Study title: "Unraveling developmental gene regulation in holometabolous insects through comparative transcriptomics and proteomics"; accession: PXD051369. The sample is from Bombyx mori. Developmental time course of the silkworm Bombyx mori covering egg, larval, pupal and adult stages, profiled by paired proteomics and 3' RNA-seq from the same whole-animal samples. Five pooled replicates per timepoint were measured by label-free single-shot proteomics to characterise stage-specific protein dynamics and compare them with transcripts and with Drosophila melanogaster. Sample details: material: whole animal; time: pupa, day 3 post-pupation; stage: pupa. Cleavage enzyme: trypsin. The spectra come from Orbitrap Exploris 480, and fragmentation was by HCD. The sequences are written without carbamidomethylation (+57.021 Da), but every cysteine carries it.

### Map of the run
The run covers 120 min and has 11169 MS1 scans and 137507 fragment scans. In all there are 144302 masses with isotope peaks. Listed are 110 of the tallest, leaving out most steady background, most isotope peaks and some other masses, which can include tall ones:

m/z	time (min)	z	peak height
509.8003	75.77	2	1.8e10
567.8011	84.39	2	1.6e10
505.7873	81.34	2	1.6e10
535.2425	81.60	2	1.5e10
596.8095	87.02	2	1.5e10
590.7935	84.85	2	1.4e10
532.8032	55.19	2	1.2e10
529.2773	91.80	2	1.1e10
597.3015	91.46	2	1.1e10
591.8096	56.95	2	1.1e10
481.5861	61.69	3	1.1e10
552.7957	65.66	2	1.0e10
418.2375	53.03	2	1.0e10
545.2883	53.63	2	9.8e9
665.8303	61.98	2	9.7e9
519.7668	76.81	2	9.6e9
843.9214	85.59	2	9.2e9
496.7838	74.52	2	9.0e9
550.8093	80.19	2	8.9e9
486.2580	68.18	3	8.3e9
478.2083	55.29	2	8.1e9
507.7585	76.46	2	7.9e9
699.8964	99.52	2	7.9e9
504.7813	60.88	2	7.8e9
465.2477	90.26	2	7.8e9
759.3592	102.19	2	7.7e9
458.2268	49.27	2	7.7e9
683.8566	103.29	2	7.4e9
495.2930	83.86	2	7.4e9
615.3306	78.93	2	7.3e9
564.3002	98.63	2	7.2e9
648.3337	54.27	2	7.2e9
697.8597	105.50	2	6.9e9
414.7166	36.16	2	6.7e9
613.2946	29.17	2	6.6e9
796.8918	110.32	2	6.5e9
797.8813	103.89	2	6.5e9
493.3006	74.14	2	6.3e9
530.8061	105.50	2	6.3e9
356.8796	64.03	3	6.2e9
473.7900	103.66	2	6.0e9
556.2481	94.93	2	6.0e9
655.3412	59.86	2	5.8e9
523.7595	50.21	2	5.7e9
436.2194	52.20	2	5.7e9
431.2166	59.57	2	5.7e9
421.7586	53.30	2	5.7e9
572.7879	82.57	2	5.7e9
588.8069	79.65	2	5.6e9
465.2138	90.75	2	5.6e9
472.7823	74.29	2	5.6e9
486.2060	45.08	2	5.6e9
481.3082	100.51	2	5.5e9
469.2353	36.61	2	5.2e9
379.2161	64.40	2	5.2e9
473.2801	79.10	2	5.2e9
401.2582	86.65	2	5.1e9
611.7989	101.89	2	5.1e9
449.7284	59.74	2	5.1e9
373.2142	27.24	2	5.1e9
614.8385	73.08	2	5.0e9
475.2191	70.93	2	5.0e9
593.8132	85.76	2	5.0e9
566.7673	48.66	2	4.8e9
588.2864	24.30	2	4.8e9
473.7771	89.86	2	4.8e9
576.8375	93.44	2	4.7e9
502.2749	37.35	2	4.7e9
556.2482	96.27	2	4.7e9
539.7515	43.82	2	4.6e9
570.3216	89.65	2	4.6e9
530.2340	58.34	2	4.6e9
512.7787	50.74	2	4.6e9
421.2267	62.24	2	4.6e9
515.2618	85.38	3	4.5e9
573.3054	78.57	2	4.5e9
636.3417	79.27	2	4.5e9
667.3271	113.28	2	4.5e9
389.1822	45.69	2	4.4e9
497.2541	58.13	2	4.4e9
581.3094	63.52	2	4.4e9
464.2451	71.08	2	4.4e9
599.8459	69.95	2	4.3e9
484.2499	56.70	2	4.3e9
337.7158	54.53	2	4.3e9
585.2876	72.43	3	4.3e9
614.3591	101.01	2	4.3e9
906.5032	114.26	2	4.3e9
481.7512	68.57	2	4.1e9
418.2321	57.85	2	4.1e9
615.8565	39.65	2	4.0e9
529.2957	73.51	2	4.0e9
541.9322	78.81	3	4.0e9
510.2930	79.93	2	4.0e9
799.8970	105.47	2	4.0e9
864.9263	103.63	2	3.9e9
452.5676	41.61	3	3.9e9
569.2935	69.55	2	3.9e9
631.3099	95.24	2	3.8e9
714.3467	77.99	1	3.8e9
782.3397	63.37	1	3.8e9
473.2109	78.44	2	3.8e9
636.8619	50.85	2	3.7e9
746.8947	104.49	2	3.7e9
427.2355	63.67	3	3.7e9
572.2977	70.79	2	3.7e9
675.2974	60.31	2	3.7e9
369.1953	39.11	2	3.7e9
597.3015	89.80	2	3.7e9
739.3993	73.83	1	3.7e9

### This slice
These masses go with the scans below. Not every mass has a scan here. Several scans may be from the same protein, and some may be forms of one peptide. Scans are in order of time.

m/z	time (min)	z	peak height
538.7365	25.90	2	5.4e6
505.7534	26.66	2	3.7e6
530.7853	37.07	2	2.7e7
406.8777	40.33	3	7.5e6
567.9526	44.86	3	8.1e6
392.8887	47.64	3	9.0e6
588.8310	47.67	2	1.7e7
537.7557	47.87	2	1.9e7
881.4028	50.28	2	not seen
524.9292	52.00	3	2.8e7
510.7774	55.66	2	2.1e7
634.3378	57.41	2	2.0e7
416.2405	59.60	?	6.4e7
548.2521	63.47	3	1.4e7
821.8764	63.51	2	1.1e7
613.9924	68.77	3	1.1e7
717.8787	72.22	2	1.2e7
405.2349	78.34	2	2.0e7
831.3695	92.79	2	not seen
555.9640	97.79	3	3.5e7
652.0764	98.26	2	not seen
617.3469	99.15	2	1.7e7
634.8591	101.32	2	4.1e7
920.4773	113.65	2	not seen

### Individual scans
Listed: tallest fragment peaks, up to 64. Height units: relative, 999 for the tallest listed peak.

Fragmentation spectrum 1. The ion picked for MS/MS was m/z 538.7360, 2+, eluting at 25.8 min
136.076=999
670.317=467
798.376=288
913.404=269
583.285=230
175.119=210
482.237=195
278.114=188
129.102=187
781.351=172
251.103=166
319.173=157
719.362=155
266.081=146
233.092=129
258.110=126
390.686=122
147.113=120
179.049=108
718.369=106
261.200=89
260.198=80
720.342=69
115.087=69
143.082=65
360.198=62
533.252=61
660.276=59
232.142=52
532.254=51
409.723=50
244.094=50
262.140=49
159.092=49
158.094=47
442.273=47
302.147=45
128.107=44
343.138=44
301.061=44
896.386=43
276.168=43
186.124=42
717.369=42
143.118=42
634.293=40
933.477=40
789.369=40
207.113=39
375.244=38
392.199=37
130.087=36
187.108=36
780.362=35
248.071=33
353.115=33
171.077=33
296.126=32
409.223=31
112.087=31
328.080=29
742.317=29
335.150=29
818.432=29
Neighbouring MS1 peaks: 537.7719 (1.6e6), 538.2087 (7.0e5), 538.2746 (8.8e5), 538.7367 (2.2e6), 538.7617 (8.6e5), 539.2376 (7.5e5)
Fragment assignments:
175.119 y1 +R
232.142 y2 +G
319.173 y3 +S
482.237 y4 +Y
583.285 y5 +T
670.317 y6 +S
798.376 y7 +Q
913.404 y8 +D
158.094 y1-NH3
302.147 y3-NH3
780.362 y7-H2O
781.351 y7-NH3
390.686 y7-H2O++
251.103 a2
244.094 DQ internal
112.087 immonium R-NH3
136.076 immonium Y
Peptide: YDQSTYSGR, 0.99

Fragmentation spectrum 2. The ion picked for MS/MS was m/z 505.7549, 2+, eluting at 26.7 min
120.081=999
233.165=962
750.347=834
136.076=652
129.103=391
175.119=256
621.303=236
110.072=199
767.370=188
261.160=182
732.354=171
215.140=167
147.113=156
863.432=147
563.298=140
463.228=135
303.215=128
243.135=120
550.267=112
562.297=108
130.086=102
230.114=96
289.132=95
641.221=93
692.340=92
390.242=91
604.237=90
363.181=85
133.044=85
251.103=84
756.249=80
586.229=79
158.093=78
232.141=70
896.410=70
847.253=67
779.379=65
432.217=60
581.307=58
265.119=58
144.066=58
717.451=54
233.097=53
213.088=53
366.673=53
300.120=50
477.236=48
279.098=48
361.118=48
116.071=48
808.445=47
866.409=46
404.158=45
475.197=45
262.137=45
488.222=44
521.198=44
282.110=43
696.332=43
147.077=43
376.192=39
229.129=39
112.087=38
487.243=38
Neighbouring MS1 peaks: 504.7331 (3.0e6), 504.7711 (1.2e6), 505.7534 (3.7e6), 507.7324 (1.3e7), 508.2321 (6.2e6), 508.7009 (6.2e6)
Fragment assignments:
147.113 y1 +K
262.137 y2 +D
550.267 y4 +CK
621.303 y5 +A
750.347 y6 +E
863.432 y7 +I
432.217 y7++
261.160 b2 +FI
129.103 y1-H2O
130.086 y1-NH3
366.673 b6-NH3++
233.165 a2
215.140 IE-CO internal
243.135 IE internal
289.132 CK internal
361.118 EAC internal
404.158 CKD internal
475.197 ACKD internal
120.081 immonium F
133.044 immonium C(cam)
Peptide: FIEACKDK, 0.99

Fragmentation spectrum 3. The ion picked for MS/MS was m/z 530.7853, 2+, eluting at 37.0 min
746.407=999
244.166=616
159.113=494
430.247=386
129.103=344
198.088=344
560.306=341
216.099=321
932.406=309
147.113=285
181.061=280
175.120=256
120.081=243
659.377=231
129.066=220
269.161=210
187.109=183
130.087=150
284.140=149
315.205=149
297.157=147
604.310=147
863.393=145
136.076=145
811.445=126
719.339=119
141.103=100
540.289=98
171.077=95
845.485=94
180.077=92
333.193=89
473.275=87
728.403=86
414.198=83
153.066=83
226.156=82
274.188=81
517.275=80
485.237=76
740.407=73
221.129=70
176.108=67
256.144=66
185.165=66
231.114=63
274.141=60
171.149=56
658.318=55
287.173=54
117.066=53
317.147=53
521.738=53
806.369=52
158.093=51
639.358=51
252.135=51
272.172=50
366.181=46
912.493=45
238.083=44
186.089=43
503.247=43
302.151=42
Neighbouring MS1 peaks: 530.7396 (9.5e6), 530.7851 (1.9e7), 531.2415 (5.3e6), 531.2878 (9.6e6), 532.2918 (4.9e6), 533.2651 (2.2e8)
Fragment assignments:
147.113 y1 +K
244.166 y2 +P
315.205 y3 +A
473.275 y5 +SA
560.306 y6 +S
659.377 y7 +V
746.407 y8 +S
129.066 b2 +GA
216.099 b3 +S
129.103 y1-H2O
130.087 y1-NH3
226.156 y2-H2O
728.403 y8-H2O
198.088 b3-H2O
297.157 b4-H2O
159.113 SV-CO internal
187.109 SV internal
274.141 SVS internal
317.147 SSAA internal
Peptide: GASVSVSSAAPK, 0.99
Likely interfering peptide: FTATVHEVR (2+, m/z 530.28): y1 175.120, y2 274.188, y4 540.289, y5 639.358, y6 740.407, y7 811.445, y8 912.493

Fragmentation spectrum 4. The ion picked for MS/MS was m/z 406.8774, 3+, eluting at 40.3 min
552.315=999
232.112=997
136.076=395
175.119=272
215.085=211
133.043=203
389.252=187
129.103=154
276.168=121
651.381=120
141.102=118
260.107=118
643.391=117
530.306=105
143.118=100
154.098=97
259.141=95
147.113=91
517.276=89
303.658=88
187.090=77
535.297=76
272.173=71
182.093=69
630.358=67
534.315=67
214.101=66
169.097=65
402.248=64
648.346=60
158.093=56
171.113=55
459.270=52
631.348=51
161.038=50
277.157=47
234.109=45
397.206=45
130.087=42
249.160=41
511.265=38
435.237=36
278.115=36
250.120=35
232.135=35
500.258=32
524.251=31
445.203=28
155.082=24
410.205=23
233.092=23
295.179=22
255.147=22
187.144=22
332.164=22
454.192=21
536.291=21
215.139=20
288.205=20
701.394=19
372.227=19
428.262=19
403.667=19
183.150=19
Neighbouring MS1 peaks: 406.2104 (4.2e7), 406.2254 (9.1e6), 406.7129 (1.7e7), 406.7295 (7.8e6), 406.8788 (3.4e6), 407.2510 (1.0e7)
Fragment assignments: none made
Peptide: unassigned

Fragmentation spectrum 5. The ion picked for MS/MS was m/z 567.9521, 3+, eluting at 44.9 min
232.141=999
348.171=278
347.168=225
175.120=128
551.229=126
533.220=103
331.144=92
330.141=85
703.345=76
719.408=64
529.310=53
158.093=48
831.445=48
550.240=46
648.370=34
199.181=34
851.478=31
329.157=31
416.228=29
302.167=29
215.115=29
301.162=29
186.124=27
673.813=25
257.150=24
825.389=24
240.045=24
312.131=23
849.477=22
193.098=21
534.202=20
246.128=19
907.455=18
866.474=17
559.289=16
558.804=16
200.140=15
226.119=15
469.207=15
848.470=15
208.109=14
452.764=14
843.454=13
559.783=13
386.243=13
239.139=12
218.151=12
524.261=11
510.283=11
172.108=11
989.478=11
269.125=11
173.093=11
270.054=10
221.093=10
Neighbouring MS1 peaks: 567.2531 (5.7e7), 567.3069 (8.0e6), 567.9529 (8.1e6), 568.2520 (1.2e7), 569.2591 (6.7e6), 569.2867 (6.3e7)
Fragment assignments:
175.120 y1 +R
825.389 y6
673.813 y11++
158.093 y1-NH3
226.119 b2-NH3
Peptide: KNIPEGTHQYDLMR, 0.60

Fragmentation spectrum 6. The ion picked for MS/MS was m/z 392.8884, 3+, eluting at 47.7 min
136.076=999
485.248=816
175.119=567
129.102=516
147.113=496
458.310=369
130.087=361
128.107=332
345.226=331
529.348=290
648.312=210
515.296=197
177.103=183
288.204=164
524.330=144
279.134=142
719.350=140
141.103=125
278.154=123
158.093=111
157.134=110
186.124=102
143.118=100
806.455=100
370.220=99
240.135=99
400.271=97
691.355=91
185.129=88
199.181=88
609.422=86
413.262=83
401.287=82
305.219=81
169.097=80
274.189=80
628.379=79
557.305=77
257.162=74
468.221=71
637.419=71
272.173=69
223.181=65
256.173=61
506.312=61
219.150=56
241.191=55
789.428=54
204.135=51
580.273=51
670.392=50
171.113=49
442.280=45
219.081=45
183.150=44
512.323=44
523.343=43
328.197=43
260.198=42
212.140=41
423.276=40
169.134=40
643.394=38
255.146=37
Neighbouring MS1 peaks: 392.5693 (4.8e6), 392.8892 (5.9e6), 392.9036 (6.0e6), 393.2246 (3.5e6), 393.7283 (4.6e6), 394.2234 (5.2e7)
Fragment assignments:
175.119 y1 +R
274.189 y2 +V
345.226 y3 +A
458.310 y4 +L
529.348 y5 +A
370.220 b3 +RVN
485.248 b4 +D
648.312 b5 +Y
719.350 b6 +A
158.093 y1-NH3
257.162 y2-NH3
328.197 y3-NH3
512.323 y5-NH3
789.428 y7-H2O
177.103 b3-NH3++
468.221 b4-NH3
691.355 a6
143.118 AV-CO internal
157.134 AL-CO internal
171.113 AV internal
185.129 AL internal
136.076 immonium Y
Peptide: RVNDYALAVR, 0.99

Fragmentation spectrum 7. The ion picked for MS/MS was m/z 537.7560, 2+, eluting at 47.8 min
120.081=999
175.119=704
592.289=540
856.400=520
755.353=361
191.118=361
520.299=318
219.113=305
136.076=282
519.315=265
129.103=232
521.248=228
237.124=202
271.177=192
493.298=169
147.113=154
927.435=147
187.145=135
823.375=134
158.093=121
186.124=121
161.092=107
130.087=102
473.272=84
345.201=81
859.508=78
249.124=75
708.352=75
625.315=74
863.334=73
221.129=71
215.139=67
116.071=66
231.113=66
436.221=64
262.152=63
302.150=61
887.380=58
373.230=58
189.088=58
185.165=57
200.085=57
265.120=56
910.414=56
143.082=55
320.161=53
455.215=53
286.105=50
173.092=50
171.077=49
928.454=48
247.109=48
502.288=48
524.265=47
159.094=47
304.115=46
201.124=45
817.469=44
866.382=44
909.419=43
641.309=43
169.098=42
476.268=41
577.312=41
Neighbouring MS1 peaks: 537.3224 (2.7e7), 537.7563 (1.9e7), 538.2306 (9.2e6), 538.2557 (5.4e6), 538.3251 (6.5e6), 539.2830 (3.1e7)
Fragment assignments:
175.119 y1 +R
521.248 y4 +SQM
592.289 y5 +A
755.353 y6 +Y
856.400 y7 +T
927.435 y8 +A
219.113 b2 +FA
320.161 b3 +T
158.093 y1-NH3
909.419 y8-H2O
910.414 y8-NH3
455.215 y8-H2O++
302.150 b3-H2O
191.118 a2
173.092 AT internal
237.124 TY-CO internal
247.109 TY-H2O internal
265.120 TY internal
120.081 immonium F
136.076 immonium Y
Peptide: FATYASQMR, 0.99
Likely interfering peptide: TSDM(ox)TFMAR (2+, m/z 538.23): b2 189.088, b3 304.115, y4 524.265, y5 625.315, y7 887.380

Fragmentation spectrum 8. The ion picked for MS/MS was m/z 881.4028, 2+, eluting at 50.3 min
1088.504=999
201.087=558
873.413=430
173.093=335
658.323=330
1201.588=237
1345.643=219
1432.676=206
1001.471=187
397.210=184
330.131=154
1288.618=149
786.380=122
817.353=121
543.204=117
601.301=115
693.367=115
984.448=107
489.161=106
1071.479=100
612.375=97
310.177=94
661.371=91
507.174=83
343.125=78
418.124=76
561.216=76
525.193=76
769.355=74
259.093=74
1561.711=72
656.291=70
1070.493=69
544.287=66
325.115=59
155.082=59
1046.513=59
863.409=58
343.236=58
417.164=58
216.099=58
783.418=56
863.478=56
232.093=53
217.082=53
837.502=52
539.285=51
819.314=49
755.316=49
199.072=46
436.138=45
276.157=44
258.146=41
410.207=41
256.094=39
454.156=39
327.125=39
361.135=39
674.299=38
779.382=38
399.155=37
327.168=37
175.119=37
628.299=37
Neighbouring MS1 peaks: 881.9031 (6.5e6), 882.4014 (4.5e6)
Fragment assignments:
310.177 y2 +YK
397.210 y3 +S
601.301 y5 +GF
658.323 y6 +G
786.380 y7 +Q
873.413 y8 +S
1001.471 y9 +Q
1088.504 y10 +S
1201.588 y11 +L
1288.618 y12 +S
1345.643 y13 +G
1432.676 y14 +S
1561.711 y15 +E
201.087 b2 +AE
330.131 b3 +E
417.164 b4 +S
561.216 b6 +GS
674.299 b7 +L
769.355 y7-NH3
984.448 y9-NH3
1070.493 y10-H2O
1071.479 y10-NH3
399.155 b4-H2O
543.204 b6-H2O
656.291 b7-H2O
173.093 a2
199.072 ES-H2O internal
216.099 SQ internal
217.082 ES internal
232.093 SGS internal
258.146 GSL internal
259.093 EE internal
361.135 ESGS internal
Peptide: AEESGSLSQSQGGFSYK, 0.75

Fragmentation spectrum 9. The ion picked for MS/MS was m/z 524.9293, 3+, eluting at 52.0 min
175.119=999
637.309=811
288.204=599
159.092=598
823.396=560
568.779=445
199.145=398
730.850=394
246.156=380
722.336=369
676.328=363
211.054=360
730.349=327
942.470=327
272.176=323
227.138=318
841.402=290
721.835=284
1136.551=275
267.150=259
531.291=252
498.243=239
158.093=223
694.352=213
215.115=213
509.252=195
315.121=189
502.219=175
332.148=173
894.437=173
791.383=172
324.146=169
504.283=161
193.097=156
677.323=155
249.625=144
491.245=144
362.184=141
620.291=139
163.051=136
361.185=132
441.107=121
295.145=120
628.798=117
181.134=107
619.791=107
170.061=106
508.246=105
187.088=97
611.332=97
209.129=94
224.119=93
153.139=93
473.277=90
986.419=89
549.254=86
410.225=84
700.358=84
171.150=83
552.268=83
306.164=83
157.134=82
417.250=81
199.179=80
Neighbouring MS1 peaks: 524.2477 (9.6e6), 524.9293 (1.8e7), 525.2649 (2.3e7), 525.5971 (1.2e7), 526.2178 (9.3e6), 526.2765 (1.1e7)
Fragment assignments: none made
Peptide: no peptide assigned

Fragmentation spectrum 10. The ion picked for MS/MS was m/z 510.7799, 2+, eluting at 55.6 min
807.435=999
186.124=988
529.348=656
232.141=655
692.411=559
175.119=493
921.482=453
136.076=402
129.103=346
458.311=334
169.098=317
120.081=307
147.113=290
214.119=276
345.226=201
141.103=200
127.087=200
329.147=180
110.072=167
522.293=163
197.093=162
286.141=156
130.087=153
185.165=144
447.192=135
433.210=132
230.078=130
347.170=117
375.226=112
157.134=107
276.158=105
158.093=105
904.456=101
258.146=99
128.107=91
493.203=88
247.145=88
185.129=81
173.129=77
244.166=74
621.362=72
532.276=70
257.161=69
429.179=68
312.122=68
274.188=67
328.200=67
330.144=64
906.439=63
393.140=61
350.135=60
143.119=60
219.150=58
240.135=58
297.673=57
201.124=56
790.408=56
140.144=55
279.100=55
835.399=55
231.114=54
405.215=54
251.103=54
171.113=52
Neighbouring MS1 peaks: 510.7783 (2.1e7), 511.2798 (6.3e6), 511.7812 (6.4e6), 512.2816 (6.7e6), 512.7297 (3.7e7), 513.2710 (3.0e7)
Relative to scan 6, the neutral mass is about 156.10 Da lighter. Shared peaks include that scan's y1, y2, y3, y4 and y5. Shifted by that mass: that scan's b3 to 214.119 (b2 here), b4 to 329.147 (b3 here).
Fragment assignments:
175.119 y1 +R
274.188 y2 +V
345.226 y3 +A
458.311 y4 +L
529.348 y5 +A
692.411 y6 +Y
807.435 y7 +D
921.482 y8 +N
214.119 b2 +VN
329.147 b3 +D
158.093 y1-NH3
257.161 y2-NH3
328.200 y3-NH3
790.408 y7-NH3
904.456 y8-NH3
197.093 b2-NH3
312.122 b3-NH3
186.124 a2
143.119 AV-CO internal
157.134 AL-CO internal
171.113 AV internal
185.129 AL internal
230.078 ND internal
251.103 DY-CO internal
279.100 DY internal
350.135 DYA internal
393.140 NDY internal
136.076 immonium Y
Peptide: VNDYALAVR, 0.99

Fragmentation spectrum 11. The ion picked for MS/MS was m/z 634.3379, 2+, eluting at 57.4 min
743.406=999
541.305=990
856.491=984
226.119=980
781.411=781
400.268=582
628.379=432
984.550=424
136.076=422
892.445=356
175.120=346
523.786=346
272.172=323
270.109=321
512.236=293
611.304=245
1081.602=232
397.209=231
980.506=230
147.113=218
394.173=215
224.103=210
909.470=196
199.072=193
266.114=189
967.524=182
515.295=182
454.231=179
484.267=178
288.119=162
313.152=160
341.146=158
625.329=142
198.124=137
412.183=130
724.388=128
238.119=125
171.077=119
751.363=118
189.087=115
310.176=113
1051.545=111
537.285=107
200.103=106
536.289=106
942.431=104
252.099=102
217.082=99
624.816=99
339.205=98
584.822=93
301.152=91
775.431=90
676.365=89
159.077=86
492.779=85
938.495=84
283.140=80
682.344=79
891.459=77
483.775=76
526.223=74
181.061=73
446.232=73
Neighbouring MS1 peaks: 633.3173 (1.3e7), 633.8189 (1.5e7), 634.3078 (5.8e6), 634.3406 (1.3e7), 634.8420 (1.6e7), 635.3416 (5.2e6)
Fragment assignments:
175.120 y1 +R
272.172 y2 +P
400.268 y3 +K
515.295 y4 +D
628.379 y5 +L
743.406 y6 +D
856.491 y7 +I
984.550 y8 +Q
492.779 y8++
1081.602 y9 +P
541.305 y9++
584.822 y10++ +S
412.183 b4
967.524 y8-NH3
483.775 y8-H2O++
484.267 y8-NH3++
266.114 b3-H2O
394.173 b4-H2O
159.077 a2
625.329 parent-H2O++
198.124 PQ-CO internal
226.119 PQ internal
313.152 SPQ internal
339.205 PQI internal
454.231 PQID internal
682.344 PQIDLD internal
Peptide: (ac)-GSPQIDLDKPR, 0.99
Likely interfering peptide: ESAAQGLVDSYK (2+, m/z 634.31): y1 147.113, b2 217.082, b3 288.119, y2 310.176, y3 397.209, y4 512.236, y5 611.304, y6 724.388, y7 781.411, y8 909.470, y9 980.506, y10 1051.545

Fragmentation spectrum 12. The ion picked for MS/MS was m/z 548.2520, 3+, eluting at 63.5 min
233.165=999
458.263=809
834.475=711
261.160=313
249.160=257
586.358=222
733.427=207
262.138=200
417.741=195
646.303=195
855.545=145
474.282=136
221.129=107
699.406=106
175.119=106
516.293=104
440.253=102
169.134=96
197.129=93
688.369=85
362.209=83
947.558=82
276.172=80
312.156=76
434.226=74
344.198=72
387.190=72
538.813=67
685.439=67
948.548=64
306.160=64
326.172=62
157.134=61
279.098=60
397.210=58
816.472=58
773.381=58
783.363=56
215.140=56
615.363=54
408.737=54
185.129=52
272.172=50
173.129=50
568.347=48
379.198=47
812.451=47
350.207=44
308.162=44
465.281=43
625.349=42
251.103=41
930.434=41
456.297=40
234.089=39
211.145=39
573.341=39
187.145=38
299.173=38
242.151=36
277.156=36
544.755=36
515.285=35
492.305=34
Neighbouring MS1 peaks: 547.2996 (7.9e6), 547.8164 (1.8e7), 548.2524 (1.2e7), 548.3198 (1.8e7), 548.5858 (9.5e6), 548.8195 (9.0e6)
Fragment assignments:
434.226 y4
646.303 y6 +PD
783.363 y7 +H
930.434 y8 +F
544.755 y10++ +SA
277.156 b2 +YL
249.160 a2
Peptide: YLYDSAFHPDTGEK, 0.90
Likely interfering peptide: FLTFKPVDK (2+, m/z 547.82): b2 261.160, y2 262.138, b3 362.209, y4 458.263, y5 586.358, y6 733.427, y7 834.475, y8 947.558

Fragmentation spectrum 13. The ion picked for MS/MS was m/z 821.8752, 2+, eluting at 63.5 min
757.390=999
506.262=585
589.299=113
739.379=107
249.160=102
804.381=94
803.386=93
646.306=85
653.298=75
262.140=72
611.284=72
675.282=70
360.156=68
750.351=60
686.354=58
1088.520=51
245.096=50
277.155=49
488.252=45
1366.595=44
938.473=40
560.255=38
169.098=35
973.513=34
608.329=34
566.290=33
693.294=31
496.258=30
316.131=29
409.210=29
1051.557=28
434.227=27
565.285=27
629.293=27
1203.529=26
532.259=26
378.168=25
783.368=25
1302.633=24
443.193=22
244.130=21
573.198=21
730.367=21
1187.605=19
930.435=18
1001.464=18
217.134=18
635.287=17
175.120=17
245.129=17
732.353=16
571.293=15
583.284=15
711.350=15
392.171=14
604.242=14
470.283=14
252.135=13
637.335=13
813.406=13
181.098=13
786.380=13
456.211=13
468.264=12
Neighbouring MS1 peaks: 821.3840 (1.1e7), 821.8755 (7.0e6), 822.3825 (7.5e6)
The same neutral mass as scan 12, in a different charge state and at about the same time. The peaks in common include that scan's b2, y4, y6, y7 and y8.
Fragment assignments:
434.227 y4
646.306 y6 +PD
783.368 y7 +H
930.435 y8 +F
1001.464 y9 +A
1203.529 y11 +DS
1366.595 y12 +Y
277.155 b2 +YL
249.160 a2
Peptide: YLYDSAFHPDTGEK, 0.90

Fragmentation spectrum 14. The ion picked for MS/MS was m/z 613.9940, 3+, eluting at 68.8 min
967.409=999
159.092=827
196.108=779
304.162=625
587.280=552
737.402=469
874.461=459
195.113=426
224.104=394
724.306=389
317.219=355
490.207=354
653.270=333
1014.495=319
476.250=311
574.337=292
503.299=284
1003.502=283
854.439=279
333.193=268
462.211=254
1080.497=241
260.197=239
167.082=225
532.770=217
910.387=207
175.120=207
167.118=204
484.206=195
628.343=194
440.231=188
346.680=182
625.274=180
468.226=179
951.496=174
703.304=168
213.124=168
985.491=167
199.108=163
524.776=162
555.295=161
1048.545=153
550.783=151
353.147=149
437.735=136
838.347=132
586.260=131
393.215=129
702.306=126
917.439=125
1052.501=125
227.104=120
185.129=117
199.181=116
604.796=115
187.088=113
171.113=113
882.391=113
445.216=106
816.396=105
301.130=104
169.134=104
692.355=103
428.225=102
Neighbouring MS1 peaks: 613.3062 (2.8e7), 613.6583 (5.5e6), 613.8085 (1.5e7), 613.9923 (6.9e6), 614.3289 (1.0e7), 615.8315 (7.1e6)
Fragment assignments: none made
Peptide: not identified

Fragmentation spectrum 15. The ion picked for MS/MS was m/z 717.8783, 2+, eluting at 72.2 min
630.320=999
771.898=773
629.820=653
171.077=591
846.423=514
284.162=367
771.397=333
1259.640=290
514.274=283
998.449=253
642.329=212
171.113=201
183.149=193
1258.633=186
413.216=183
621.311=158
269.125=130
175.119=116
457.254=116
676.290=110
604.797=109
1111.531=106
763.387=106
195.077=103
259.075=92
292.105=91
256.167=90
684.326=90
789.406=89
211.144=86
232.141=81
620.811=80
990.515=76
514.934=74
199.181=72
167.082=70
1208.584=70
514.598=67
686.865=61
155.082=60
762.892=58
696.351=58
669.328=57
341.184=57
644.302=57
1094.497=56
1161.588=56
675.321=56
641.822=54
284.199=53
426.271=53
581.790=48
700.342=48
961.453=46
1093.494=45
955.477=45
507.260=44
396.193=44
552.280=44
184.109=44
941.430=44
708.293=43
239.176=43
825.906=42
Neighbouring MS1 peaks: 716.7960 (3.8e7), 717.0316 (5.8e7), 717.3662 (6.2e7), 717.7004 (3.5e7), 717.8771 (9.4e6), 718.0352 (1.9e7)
Fragment assignments:
684.326 y6
941.430 y9 +GAE
998.449 y10 +G
1111.531 y11 +L
1208.584 y12 +P
604.797 y12++
1094.497 y11-NH3
199.181 a2
Peptide: LLPLGGAEETSGYK, 0.85

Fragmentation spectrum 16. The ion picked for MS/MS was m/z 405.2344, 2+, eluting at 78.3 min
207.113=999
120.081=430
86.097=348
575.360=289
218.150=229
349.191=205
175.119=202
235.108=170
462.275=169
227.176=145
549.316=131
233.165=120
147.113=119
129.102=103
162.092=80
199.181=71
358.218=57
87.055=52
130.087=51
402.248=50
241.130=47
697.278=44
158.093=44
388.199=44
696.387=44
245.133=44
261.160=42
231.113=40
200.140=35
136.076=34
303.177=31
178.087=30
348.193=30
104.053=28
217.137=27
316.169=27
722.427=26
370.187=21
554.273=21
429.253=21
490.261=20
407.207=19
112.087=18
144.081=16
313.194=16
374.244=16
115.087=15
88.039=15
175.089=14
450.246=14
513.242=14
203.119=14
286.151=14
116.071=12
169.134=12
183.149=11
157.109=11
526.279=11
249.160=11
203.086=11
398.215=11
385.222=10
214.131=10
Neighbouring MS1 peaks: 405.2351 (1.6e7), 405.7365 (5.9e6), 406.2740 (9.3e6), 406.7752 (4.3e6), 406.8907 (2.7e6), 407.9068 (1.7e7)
Fragment assignments:
147.113 y1 +K
218.150 y2 +A
349.191 y3 +M
462.275 y4 +L
575.360 y5 +L
722.427 y6 +F
235.108 b2 +SF
348.193 b3 +L
129.102 y1-H2O
130.087 y1-NH3
200.140 y2-H2O
207.113 a2
175.089 MA-CO internal
199.181 LL-CO internal
203.086 MA internal
217.137 LM-CO internal
227.176 LL internal
233.165 FL-CO internal
245.133 LM internal
261.160 FL internal
316.169 LMA internal
358.218 LLM internal
374.244 FLL internal
429.253 LLMA internal
86.097 immonium L/I
104.053 immonium M
120.081 immonium F
Peptide: SFLLMAK, 0.99

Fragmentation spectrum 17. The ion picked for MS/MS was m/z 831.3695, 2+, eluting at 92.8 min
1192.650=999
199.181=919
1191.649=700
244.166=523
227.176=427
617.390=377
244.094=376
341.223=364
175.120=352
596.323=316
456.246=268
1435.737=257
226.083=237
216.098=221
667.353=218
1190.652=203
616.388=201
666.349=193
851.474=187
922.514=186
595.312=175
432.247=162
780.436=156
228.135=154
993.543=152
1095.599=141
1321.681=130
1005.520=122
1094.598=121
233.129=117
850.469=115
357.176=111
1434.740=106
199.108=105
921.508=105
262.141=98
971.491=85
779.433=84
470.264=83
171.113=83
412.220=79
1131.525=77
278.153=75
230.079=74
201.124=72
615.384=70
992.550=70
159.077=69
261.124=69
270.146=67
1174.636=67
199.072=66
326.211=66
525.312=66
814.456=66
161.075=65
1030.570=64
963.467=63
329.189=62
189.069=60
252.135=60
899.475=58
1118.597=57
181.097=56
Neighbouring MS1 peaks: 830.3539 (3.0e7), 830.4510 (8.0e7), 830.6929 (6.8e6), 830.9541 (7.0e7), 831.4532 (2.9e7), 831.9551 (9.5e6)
Fragment assignments:
244.166 y2 +PK
456.246 y4 +PD
971.491 y9
1131.525 y10 +C
189.069 b2 +GM
161.075 a2
Peptide: GMNDLCGMDLVPDPK, 0.85

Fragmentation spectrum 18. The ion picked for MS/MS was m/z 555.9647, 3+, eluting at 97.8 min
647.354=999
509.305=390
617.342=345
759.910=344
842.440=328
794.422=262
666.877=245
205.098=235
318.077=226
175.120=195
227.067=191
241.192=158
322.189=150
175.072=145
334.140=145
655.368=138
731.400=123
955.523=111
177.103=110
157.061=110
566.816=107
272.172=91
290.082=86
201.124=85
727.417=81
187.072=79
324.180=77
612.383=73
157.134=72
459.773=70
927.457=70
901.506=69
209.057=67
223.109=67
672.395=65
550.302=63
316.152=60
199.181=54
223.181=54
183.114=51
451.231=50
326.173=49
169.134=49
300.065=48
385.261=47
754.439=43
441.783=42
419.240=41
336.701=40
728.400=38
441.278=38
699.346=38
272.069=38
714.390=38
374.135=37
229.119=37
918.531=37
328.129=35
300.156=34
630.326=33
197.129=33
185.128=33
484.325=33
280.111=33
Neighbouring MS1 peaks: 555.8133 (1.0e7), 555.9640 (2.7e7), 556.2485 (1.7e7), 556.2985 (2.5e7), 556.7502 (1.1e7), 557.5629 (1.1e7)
Fragment assignments:
175.120 y1 +R
322.189 y2 +F
419.240 y3 +P
672.395 y5 +PR
336.701 y5++
918.531 y7 +FV
459.773 y7++
509.305 y8++ +V
566.816 y9++ +D
617.342 y10++ +T
666.877 y11++ +V
731.400 y12++ +E
759.910 y13++ +G
205.098 b2 +FG
334.140 b3 +E
655.368 y5-NH3
754.439 y6-NH3
901.506 y7-NH3
177.103 a2
316.152 VTD internal
Peptide: FGEVTDVFVPRPFR, 0.99

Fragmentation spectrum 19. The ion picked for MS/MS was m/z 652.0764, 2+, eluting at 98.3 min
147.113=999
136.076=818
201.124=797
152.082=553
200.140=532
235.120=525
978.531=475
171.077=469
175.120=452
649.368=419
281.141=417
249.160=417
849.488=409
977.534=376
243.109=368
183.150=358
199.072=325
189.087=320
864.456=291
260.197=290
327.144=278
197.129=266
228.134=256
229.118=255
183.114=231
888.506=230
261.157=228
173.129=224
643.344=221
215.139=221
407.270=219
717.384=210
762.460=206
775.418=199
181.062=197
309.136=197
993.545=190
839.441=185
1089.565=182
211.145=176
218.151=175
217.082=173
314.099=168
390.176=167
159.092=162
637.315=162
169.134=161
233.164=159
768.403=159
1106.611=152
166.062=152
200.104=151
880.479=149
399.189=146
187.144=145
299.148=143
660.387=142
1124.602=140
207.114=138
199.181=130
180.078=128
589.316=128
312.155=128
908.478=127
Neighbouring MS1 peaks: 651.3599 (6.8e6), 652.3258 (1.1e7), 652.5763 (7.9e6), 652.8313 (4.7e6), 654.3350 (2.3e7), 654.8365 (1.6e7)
Fragment assignments: none made
Peptide: unassigned

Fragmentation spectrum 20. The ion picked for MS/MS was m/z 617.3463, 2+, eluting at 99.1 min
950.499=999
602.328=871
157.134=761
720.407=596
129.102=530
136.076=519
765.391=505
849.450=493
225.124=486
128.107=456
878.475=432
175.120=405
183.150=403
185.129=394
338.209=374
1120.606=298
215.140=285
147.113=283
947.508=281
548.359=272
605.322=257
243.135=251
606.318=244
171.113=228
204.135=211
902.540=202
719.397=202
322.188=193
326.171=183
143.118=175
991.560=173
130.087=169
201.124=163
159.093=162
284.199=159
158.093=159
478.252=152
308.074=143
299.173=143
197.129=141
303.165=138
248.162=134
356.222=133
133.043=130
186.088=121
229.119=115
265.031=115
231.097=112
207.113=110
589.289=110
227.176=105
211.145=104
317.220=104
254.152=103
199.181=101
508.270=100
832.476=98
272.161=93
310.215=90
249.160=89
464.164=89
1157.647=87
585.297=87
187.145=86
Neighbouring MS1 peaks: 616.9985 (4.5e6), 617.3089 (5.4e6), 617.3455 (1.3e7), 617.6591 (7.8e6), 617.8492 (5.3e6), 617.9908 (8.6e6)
Fragment assignments:
175.120 y1 +R
322.188 y2 +F
548.359 y4 +LI
720.407 y6 +GD
849.450 y7 +E
950.499 y8 +T
1120.606 y10 +GI
171.113 b2 +LG
284.199 b3 +I
158.093 y1-NH3
143.118 a2
254.152 GIT-H2O internal
272.161 GIT internal
Peptide: LGITEGDLIFR, 0.99

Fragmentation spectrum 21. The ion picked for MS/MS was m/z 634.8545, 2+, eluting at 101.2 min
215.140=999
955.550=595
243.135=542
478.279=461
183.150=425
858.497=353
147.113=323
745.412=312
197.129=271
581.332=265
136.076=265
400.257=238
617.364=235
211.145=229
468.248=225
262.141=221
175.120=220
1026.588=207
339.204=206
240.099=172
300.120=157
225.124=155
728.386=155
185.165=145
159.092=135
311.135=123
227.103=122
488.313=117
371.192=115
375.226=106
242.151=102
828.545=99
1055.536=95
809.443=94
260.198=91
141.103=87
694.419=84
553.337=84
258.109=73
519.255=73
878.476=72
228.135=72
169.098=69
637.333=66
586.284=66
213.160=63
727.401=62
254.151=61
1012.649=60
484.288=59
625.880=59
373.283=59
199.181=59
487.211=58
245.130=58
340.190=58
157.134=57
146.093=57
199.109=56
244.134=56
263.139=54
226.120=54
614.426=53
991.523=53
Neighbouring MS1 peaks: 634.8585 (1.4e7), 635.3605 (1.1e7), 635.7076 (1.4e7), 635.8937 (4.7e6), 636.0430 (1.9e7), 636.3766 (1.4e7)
Fragment assignments:
147.113 y1 +K
262.141 y2 +D
375.226 y3 +I
488.313 y4 +L
745.412 y6 +QE
858.497 y7 +L
955.550 y8 +P
478.279 y8++
1026.588 y9 +A
243.135 b2 +EL
727.401 y6-H2O
728.386 y6-NH3
225.124 b2-H2O
215.140 a2
141.103 AP-CO internal
169.098 AP internal
183.150 PL-CO internal
211.145 PL internal
240.099 QE-H2O internal
242.151 LQ internal
258.109 QE internal
339.204 PLQ internal
371.192 LQE internal
468.248 PLQE internal
581.332 PLQEL internal
694.419 PLQELI internal
Peptide: ELAPLQELIDK, 0.90

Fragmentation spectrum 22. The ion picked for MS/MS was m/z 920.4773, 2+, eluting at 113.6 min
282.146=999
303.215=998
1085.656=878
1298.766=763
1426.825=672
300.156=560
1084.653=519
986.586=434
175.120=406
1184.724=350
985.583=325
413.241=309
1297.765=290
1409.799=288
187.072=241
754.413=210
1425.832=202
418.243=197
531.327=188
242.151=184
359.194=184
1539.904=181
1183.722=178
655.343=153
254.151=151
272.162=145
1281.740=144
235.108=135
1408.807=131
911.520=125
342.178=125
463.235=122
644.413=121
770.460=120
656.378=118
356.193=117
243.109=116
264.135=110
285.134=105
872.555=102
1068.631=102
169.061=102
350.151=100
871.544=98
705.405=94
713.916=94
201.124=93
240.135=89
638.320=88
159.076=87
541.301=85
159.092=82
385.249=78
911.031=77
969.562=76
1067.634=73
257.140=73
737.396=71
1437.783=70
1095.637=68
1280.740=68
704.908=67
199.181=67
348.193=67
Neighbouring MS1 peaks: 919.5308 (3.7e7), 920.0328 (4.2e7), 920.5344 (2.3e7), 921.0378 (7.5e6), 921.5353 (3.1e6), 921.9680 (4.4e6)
Fragment assignments: none made
Peptide: no peptide assigned

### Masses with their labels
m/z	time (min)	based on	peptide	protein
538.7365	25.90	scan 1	YDQSTYSGR	Sidoreflexin (A0A8R2AIY4)
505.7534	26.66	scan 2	FIEACKDK	Cytochrome c oxidase subunit 5A, mitochondrial (Q2F5S6)
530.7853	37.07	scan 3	GASVSVSSAAPK	RRM domain-containing protein (A0A8R2R2N6)
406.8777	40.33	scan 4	unassigned	-
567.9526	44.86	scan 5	KNIPEGTHQYDLMR (uncertain)	MOB kinase activator-like 1 (A0A8R2LUA4), if the peptide is right
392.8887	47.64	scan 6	RVNDYALAVR	Cytochrome c oxidase subunit 5A, mitochondrial (Q2F5S6)
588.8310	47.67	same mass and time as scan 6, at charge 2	RVNDYALAVR	Cytochrome c oxidase subunit 5A, mitochondrial (Q2F5S6)
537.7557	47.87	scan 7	FATYASQMR	RRM domain-containing protein (A0A8R2R2N6)
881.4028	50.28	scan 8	AEESGSLSQSQGGFSYK (uncertain)	-
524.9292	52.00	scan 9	unassigned	-
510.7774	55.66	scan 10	VNDYALAVR	Cytochrome c oxidase subunit 5A, mitochondrial (Q2F5S6)
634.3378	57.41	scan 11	(ac)-GSPQIDLDKPR	Sidoreflexin (A0A8R2AIY4)
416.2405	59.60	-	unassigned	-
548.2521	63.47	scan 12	YLYDSAFHPDTGEK	Sidoreflexin (A0A8R2AIY4)
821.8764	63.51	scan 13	YLYDSAFHPDTGEK	Sidoreflexin (A0A8R2AIY4)
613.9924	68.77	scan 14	unassigned	-
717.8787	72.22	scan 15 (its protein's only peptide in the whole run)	LLPLGGAEETSGYK	Malate dehydrogenase (A0A8R1WJJ9) (rests on one peptide)
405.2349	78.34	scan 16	SFLLMAK	MOB kinase activator-like 1 (A0A8R2LUA4)
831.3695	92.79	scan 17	GMNDLCGMDLVPDPK	Cytochrome c oxidase subunit 5A, mitochondrial (Q2F5S6)
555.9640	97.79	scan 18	FGEVTDVFVPRPFR	RRM domain-containing protein (A0A8R2R2N6)
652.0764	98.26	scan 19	unassigned	-
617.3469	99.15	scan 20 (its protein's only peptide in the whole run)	LGITEGDLIFR	DHHA2 domain-containing protein (A0A8R2C7L1) (rests on one peptide)
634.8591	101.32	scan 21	ELAPLQELIDK	MOB kinase activator-like 1 (A0A8R2LUA4)
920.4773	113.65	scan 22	unassigned	-

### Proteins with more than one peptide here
- Scans 1, 11, 12 and 13: 3 peptides of Sidoreflexin (101736404, A0A8R2AIY4). These scans cover residues 2-21 and 71-84 of its 320 residues.
- Scans 2, 6, 10 and 17: 4 peptides of Cytochrome c oxidase subunit 5A, mitochondrial (100134927, Q2F5S6). These scans cover residues 63-77 and 88-105 of its 151 residues.
- Scans 3, 7 and 18: 3 peptides of RRM domain-containing protein (A0A8R2R2N6). These scans cover residues 166-174, 227-240 and 265-276 of its 451 residues.
- Scans 16 and 21: 2 peptides of MOB kinase activator-like 1 (101739784, A0A8R2LUA4). These scans cover residues 143-149 and 200-210 of its 217 residues. Scan 5 may belong here too.